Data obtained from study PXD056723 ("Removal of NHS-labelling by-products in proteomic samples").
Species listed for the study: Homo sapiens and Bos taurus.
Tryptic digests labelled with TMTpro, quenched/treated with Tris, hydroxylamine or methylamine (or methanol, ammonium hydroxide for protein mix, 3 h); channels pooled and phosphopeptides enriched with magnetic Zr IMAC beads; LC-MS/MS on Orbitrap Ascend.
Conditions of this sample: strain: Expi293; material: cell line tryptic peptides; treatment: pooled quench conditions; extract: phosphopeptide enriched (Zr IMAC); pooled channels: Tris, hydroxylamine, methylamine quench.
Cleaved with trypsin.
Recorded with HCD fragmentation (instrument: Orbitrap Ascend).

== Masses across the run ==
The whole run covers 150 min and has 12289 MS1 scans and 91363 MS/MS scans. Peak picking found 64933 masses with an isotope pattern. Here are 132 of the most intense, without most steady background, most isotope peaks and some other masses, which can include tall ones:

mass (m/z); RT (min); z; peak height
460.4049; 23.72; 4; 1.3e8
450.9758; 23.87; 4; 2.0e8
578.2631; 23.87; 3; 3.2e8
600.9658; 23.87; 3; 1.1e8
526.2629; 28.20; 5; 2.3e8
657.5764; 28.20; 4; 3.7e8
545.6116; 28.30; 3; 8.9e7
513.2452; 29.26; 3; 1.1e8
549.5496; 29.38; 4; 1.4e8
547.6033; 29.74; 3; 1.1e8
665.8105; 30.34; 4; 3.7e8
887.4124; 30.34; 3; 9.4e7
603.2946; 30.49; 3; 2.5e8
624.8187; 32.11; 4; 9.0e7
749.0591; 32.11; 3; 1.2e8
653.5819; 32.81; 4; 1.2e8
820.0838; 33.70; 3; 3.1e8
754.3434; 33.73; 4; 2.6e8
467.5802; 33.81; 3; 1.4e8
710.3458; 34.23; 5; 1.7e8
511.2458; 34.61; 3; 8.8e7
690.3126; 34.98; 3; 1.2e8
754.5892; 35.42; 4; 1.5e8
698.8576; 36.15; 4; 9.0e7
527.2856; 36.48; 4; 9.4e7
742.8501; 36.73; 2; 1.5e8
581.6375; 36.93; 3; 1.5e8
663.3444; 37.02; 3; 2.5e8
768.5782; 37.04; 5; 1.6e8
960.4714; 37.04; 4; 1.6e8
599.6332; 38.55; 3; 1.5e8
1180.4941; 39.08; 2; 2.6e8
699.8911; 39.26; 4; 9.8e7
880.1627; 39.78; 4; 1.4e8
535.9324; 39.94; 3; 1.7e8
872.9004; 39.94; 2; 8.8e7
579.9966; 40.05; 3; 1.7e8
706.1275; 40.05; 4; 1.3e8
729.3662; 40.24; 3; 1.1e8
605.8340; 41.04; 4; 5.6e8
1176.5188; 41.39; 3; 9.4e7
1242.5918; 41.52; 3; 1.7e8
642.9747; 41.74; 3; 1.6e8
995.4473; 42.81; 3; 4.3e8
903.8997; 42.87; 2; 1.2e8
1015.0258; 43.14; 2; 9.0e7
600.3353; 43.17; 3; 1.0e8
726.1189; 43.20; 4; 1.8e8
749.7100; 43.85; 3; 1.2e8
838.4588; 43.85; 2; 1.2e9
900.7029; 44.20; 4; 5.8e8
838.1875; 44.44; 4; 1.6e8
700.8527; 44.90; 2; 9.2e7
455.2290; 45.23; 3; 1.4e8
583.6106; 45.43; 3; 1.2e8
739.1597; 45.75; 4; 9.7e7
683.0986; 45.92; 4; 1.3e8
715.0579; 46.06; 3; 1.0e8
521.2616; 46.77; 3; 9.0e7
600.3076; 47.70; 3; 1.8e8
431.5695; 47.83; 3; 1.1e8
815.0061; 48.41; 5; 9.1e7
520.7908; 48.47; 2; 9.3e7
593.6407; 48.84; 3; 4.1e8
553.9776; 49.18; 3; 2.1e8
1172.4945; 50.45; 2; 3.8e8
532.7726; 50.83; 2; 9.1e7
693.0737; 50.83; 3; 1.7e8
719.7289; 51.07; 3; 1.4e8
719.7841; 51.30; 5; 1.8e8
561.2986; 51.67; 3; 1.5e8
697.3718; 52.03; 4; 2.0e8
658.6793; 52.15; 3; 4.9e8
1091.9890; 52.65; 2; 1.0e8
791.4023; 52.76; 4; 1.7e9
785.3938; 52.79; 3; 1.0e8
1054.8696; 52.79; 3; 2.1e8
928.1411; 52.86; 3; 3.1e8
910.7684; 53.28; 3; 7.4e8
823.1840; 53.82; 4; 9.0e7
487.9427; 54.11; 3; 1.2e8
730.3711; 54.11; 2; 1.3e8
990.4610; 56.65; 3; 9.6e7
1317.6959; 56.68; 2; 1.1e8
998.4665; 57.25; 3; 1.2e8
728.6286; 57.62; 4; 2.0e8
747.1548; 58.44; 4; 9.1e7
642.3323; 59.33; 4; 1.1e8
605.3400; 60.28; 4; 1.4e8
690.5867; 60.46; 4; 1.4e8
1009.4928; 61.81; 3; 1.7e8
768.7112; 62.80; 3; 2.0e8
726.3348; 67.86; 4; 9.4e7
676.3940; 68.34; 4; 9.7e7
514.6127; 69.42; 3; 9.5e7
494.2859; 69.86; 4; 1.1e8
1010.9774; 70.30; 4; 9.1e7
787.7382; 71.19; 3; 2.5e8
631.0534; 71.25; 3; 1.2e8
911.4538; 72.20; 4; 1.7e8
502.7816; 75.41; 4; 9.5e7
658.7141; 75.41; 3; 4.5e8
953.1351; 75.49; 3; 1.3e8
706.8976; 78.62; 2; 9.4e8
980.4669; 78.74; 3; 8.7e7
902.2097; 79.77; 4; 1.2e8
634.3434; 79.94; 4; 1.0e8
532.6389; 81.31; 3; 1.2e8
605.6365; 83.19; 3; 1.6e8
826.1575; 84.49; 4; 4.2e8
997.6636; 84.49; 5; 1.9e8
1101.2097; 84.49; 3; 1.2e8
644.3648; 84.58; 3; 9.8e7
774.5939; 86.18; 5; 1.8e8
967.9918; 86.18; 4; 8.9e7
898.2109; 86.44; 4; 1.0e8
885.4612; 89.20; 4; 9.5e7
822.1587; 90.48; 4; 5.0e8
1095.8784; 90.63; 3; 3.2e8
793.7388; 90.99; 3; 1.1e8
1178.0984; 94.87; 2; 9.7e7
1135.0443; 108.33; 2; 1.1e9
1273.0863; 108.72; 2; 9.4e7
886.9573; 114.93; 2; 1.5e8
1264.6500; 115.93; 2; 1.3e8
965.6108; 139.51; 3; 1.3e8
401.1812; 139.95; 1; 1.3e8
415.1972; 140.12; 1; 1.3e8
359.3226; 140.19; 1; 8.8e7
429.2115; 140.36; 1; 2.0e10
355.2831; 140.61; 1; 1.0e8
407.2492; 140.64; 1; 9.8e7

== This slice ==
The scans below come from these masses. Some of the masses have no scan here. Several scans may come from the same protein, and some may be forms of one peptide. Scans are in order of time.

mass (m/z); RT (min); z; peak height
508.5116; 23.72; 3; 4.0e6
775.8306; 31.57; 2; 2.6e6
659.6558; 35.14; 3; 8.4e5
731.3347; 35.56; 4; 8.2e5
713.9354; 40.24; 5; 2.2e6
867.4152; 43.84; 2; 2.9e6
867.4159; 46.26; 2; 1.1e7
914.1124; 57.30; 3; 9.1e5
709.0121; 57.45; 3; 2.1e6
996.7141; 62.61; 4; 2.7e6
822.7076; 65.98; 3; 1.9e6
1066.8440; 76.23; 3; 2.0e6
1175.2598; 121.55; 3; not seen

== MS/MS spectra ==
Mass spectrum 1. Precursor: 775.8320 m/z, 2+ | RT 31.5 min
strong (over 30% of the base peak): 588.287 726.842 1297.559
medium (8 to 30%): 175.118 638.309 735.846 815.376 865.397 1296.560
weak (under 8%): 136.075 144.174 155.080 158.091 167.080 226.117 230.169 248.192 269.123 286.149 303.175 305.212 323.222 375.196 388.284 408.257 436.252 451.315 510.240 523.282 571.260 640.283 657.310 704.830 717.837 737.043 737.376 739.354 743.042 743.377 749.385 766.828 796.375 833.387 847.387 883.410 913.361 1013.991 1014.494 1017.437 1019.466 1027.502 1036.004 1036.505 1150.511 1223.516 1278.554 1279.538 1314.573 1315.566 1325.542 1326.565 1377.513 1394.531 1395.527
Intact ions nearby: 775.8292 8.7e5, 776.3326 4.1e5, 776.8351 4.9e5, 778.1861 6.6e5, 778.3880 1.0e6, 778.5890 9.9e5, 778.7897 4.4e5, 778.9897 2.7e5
Potential peptides:
1) [+304.2071]-MSDTGS[+79.9663]PGMQR (prob. 0.99)
Assignments: 155.080 = int(PG), 158.091 = y1-NH3, 175.118 = y1, 286.149 = y2-NH3, 303.175 = y2, 305.212 = whole tag, 408.257 = a1, 436.252 = b1, 523.282 = b2, 571.260 = y5-NH3, 588.287 = y5, 638.309 = b3, 657.310 = y6-H3PO4, 726.842 = precursor-H3PO4++, 739.354 = b4, 766.828 = precursor-H2O++, 796.375 = b5, 815.376 = y8-H3PO4, 865.397 = b6-H3PO4, 913.361 = y8, 1017.437 = y10-H3PO4, 1019.466 = b8-H3PO4, 1150.511 = b9-H3PO4

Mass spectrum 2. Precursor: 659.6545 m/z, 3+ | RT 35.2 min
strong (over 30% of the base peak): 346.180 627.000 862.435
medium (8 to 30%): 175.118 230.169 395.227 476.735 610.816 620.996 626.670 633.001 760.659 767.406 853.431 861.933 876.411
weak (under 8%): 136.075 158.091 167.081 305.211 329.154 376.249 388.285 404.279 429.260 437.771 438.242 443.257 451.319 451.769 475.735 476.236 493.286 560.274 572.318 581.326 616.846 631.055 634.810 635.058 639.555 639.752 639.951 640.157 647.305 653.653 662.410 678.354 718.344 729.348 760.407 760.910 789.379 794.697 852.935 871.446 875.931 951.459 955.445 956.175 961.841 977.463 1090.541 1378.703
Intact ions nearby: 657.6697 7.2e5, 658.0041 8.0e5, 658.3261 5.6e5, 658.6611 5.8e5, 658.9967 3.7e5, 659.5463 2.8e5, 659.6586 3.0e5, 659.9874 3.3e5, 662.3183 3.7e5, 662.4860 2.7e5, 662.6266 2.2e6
Potential peptides:
1) [+304.2071]-SRTAS[+79.9663]LTSAASVDGNR (prob. 0.60)
2) [+304.2071]-S[+79.9663]RTASLTSAASVDGNR (prob. 0.30)
3) [+304.2071]-SRT[+79.9663]ASLTSAASVDGNR (prob. 0.05)
Too few site-determining ions to place the modification firmly.
Assignments for the leading candidate: 158.091 = y1-NH3, 175.118 = y1, 305.211 = whole tag, 329.154 = y3-NH3, 346.180 = y3, 395.227 = b5-H3PO4++, 451.769 = b6-H3PO4++, 560.274 = y5, 581.326 = b9-H3PO4++, 616.846 = b10-H3PO4++, 627.000 = precursor-H3PO4+++, 647.305 = y6, 653.653 = precursor-H2O+++, 718.344 = y7, 767.406 = b13-H3PO4++, 789.379 = y8, 852.935 = b15-H3PO4++, 876.411 = y9, 977.463 = y10, 1090.541 = y11

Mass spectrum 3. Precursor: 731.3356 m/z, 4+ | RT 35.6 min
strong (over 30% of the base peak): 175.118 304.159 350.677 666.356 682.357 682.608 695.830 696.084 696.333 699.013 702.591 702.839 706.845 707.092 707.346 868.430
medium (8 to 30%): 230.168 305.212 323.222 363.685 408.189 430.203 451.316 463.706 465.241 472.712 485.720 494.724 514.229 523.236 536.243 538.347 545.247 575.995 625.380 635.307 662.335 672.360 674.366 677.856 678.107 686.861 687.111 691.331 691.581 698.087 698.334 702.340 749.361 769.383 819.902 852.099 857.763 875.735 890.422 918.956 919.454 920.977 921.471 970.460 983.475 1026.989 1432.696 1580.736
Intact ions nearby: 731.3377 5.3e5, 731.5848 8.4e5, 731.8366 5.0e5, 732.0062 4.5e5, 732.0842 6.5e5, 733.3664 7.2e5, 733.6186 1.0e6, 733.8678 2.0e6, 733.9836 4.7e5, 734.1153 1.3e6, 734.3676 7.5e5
Potential peptides:
1) [+304.2071]-C[+57.0215]T[+79.9663]SHSETPTVDDEEK[+304.2071]VDER (prob. 0.50)
2) [+304.2071]-C[+57.0215]TS[+79.9663]HSETPTVDDEEK[+304.2071]VDER (prob. 0.45)
Too few site-determining ions to place the modification firmly.
Assignments for the leading candidate: 175.118 = y1, 304.159 = y2, 305.212 = whole tag, 430.203 = b5-H3PO4++, 465.241 = b1, 494.724 = b6-H3PO4++, 545.247 = b7-H3PO4++, 635.307 = b3-H3PO4, 662.335 = y8++, 706.845 = precursor-H3PO4++++, 707.092 = precursor-H3PO4++++ isotope, 707.346 = precursor-H3PO4++++ 2nd isotope, 769.383 = y10++, 819.902 = y11++, 868.430 = y12++, 918.956 = y13++, 919.454 = y13++ isotope, 983.475 = y14++, 1026.989 = y15++

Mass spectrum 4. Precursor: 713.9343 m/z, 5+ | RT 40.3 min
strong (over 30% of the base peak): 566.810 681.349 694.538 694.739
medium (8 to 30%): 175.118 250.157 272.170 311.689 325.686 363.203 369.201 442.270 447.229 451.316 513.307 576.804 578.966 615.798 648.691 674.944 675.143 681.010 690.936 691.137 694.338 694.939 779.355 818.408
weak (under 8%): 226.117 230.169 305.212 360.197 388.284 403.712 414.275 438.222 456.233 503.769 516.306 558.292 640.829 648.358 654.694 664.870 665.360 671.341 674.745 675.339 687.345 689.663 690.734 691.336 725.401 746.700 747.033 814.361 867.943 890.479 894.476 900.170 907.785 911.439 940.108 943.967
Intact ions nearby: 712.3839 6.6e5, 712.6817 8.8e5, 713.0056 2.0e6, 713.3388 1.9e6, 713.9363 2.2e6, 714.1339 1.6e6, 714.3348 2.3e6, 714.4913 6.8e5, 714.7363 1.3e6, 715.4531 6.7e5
Potential peptides:
1) [+304.2071]-HAHSSSLQQAASRS[+79.9663]PSFGDPQLS[+79.9663]PEARPR (prob. 0.60)
2) [+304.2071]-HAHSSSLQQAAS[+79.9663]RSPSFGDPQLS[+79.9663]PEARPR (prob. 0.10)
3) [+304.2071]-HAHSS[+79.9663]SLQQAASRSPSFGDPQLS[+79.9663]PEARPR (prob. 0.10)
4) [+304.2071]-HAHS[+79.9663]SSLQQAASRSPSFGDPQLS[+79.9663]PEARPR (prob. 0.05)
Too few site-determining ions to place the modification firmly.
Assignments for the leading candidate: 175.118 = y1, 226.117 = int(PQ), 250.157 = y4++, 272.170 = y2, 305.212 = whole tag, 325.686 = b3++, 360.197 = b4-H2O++, 363.203 = y6++, 369.201 = b4++, 403.712 = b5-H2O++, 414.275 = a1, 442.270 = b1, 447.229 = b6-H2O++, 456.233 = b6++, 503.769 = b7-H2O++, 513.307 = b2, 566.810 = y10-H3PO4++, 576.804 = b8++, 615.798 = y10++, 640.829 = b9++, 694.338 = precursor-H3PO4^5, 694.538 = precursor-H3PO4^5 isotope, 694.739 = precursor-H3PO4^5 2nd isotope, 694.939 = precursor-H3PO4^5 3rd isotope, 725.401 = y6, 779.355 = b19+++, 818.408 = y15-H3PO4++, 867.943 = b14-H3PO4++

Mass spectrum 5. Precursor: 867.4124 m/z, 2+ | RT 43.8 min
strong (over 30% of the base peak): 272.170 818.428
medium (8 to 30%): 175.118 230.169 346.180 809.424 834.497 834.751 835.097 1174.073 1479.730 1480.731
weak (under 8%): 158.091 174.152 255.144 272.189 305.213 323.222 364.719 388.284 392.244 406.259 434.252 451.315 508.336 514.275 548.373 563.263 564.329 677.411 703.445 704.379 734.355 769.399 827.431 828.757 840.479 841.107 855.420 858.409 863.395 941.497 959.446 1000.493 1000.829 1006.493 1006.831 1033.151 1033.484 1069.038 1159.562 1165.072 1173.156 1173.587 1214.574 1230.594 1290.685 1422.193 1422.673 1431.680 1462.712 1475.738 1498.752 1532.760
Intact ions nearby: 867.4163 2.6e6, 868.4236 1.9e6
Potential peptides:
1) [+304.2071]-TASLTS[+79.9663]AASVDGNR (prob. 0.45)
2) [+304.2071]-TASLTSAAS[+79.9663]VDGNR (prob. 0.30)
3) [+304.2071]-TASLT[+79.9663]SAASVDGNR (prob. 0.10)
Too few site-determining ions to place the modification firmly.
Assignments for the leading candidate: 158.091 = y1-NH3, 175.118 = y1, 305.213 = whole tag, 346.180 = y3, 406.259 = b1, 564.329 = b3, 677.411 = b4, 818.428 = precursor-H3PO4++, 858.409 = precursor-H2O++, 959.446 = y10-H3PO4, 1159.562 = y12-H3PO4, 1230.594 = y13-H3PO4, 1290.685 = b11-H3PO4

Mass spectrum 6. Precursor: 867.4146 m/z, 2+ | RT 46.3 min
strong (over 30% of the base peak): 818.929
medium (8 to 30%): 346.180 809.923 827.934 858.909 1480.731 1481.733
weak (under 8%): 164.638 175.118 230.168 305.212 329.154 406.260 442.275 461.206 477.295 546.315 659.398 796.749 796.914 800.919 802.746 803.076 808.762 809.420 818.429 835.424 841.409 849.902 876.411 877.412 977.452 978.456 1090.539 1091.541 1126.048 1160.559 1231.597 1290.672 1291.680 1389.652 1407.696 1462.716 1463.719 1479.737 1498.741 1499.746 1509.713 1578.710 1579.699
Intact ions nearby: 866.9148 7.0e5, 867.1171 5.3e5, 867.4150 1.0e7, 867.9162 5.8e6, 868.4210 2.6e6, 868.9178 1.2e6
Potential peptides:
1) [+304.2071]-TAS[+79.9663]LTSAASVDGNR (prob. 0.99)
Assignments: 175.118 = y1, 305.212 = whole tag, 329.154 = y3-NH3, 346.180 = y3, 406.260 = b1, 461.206 = y4, 477.295 = b2, 546.315 = b3-H3PO4, 659.398 = b4-H3PO4, 818.429 = precursor-H3PO4++, 858.909 = precursor-NH3++, 876.411 = y9, 877.412 = y9 isotope, 977.452 = y10, 978.456 = y10 isotope, 1090.539 = y11, 1290.672 = b11-H3PO4

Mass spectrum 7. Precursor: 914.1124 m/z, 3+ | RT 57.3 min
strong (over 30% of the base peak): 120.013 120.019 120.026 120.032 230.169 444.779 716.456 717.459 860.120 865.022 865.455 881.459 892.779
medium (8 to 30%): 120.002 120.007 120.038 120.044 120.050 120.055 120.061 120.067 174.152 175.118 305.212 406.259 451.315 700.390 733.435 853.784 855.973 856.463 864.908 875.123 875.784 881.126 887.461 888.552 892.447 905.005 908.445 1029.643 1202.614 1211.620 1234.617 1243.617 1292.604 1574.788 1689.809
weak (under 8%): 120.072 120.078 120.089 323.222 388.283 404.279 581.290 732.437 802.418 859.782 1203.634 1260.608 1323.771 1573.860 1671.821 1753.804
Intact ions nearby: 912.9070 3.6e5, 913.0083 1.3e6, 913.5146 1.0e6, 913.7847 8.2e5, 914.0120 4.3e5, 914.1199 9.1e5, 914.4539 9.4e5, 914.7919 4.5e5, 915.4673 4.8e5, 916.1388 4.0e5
Potential peptides: unknown

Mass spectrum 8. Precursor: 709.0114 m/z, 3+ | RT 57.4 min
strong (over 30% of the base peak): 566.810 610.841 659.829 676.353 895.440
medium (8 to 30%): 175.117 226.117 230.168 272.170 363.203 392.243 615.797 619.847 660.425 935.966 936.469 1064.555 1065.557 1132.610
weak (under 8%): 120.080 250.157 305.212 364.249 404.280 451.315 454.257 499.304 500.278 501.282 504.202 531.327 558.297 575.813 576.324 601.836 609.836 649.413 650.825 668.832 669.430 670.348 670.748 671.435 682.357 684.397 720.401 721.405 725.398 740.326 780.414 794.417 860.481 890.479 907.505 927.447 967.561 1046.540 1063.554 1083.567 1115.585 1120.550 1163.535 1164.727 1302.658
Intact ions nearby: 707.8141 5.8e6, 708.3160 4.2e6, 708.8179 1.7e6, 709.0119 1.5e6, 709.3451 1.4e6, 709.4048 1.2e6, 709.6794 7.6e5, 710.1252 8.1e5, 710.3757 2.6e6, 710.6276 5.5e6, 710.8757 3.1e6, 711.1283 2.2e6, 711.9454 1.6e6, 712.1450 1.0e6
Potential peptides:
1) [+304.2071]-SPSFGDPQLS[+79.9663]PEARPR (prob. 0.99)
Assignments: 120.080 = Imm-F, 175.117 = y1, 226.117 = int(PQ), 250.157 = y4++, 272.170 = y2, 305.212 = whole tag, 363.203 = y6++, 364.249 = a1, 392.243 = b1, 454.257 = y8-H3PO4++, 499.304 = y4, 504.202 = int(PSFGD), 566.810 = y10-H3PO4++, 576.324 = b3, 615.797 = y10++, 676.353 = precursor-H3PO4+++, 725.398 = y6, 780.414 = b5, 794.417 = y7-H3PO4, 895.440 = b6, 907.505 = y8-H3PO4, 1120.550 = b8, 1132.610 = y10-H3PO4, 1302.658 = b10-H3PO4

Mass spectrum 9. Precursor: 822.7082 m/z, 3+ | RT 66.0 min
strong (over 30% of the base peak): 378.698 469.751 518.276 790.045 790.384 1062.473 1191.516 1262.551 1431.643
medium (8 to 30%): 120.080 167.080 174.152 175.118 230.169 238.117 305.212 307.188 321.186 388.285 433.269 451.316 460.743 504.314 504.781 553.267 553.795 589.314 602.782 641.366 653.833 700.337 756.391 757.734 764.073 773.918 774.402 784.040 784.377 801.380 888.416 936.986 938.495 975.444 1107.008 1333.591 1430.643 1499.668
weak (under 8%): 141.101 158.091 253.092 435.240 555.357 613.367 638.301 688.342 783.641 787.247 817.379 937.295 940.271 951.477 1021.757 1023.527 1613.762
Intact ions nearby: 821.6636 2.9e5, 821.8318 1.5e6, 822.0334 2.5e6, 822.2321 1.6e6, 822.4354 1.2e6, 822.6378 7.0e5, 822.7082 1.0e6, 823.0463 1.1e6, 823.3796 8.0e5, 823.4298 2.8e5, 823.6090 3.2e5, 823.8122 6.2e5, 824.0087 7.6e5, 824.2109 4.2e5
Potential peptides:
1) [+304.2071]-QAHDLS[+79.9663]PAAESSSTFSFSGR (prob. 0.99)
Assignments: 120.080 = Imm-F, 158.091 = y1-NH3, 175.118 = y1, 253.092 = int(HD), 305.212 = whole tag, 321.186 = b3++, 378.698 = b4++, 433.269 = b1, 435.240 = b5++, 469.751 = b6-H3PO4++, 518.276 = b7-H3PO4++, 553.267 = y5, 553.795 = b8-H3PO4++, 589.314 = b9-H3PO4++, 602.782 = b8++, 613.367 = a3, 638.301 = b9++, 641.366 = b3, 653.833 = b10-H3PO4++, 700.337 = y6, 756.391 = b4, 784.377 = b13-H3PO4++, 790.045 = precursor-H3PO4+++, 801.380 = y7, 888.416 = y8, 938.495 = b6-H3PO4, 975.444 = y9, 1062.473 = y10, 1191.516 = y11, 1262.551 = y12, 1333.591 = y13, 1430.643 = y14, 1431.643 = y14 isotope, 1499.668 = y15-H3PO4

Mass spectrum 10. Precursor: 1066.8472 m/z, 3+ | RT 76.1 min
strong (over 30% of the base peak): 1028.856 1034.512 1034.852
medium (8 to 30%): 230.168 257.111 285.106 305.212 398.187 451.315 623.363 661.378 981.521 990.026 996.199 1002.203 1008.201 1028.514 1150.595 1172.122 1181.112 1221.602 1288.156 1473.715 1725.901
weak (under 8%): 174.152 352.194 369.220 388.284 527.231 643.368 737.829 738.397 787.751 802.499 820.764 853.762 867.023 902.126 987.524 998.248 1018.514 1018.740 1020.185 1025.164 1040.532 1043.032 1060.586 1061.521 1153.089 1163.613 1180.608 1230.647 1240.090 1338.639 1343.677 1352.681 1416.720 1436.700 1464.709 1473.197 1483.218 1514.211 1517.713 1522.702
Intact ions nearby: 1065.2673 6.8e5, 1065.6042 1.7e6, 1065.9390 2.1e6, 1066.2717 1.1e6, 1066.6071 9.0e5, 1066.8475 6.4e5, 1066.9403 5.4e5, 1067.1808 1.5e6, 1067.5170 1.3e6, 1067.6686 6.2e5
Potential peptides: unassigned

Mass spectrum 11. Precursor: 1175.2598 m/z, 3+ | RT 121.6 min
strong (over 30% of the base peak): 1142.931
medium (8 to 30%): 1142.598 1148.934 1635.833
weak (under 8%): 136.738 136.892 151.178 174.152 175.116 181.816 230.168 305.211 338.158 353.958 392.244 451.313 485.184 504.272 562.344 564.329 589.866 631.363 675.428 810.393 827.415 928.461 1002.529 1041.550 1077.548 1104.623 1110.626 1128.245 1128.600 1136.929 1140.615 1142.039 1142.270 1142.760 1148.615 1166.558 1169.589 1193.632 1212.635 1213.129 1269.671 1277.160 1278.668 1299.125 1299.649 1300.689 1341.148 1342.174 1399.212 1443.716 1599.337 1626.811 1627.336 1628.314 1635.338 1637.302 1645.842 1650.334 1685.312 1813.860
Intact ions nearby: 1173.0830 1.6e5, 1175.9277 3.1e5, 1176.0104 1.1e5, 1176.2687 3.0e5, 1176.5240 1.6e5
Potential peptides:
1) [+304.2071]-SGLS[+79.9663]LEELRIVEGQGQSSEVITPPEEISR (prob. 0.98)
Assignments: 175.116 = y1, 305.211 = whole tag, 392.244 = b1, 504.272 = y4, 562.344 = b3, 631.363 = b4-H3PO4, 810.393 = y7-NH3, 827.415 = y7, 928.461 = y8, 1002.529 = b7-H3PO4, 1041.550 = y9, 1140.615 = y10, 1142.598 = precursor-H3PO4+++, 1169.589 = precursor-NH3+++, 1212.635 = y22++, 1213.129 = y22++ isotope, 1269.671 = y11, 1277.160 = y23++, 1443.716 = y13, 1813.860 = y17

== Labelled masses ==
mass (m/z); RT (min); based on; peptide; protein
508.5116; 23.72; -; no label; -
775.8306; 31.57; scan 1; [+304.2071]-MSDTGS[+79.9663]PGMQR; KIF1B
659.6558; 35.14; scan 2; [+304.2071]-SRTAS[+79.9663]LTSAASVDGNR (site uncertain); NDRG2
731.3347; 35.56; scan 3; [+304.2071]-C[+57.0215]T[+79.9663]SHSETPTVDDEEK[+304.2071]VDER (site uncertain); SVIL (or a close relative)
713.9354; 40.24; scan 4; [+304.2071]-HAHSSSLQQAASRS[+79.9663]PSFGDPQLS[+79.9663]PEARPR (site uncertain); SVIL
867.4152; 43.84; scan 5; [+304.2071]-TASLTS[+79.9663]AASVDGNR (site uncertain); NDRG2
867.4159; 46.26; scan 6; [+304.2071]-TAS[+79.9663]LTSAASVDGNR; NDRG2
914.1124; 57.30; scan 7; no label; -
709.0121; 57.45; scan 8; [+304.2071]-SPSFGDPQLS[+79.9663]PEARPR; SVIL
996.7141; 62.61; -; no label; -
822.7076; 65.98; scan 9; [+304.2071]-QAHDLS[+79.9663]PAAESSSTFSFSGR; SVIL (or a close relative)
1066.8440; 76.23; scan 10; no label; -
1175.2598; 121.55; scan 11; [+304.2071]-SGLS[+79.9663]LEELRIVEGQGQSSEVITPPEEISR; KIF1B

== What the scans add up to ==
- Scans 1 and 11: 2 peptides of Kinesin-like protein KIF1B (KIF1B, O60333). These scans cover residues 1054-1082 and 1449-1459 of its 1816 residues.
- Scans 2, 5 and 6: 2 peptides of Protein NDRG2 (NDRG2, Q9UN36). These scans cover residues 328-343 of its 371 residues.
- Scans 3, 4, 8 and 9: 4 peptides of Isoform 2 of Supervillin (SVIL, O95425-2). These scans cover residues 216-235 and 248-295 of its 1788 residues. 2 of the peptides could also come from a close relative.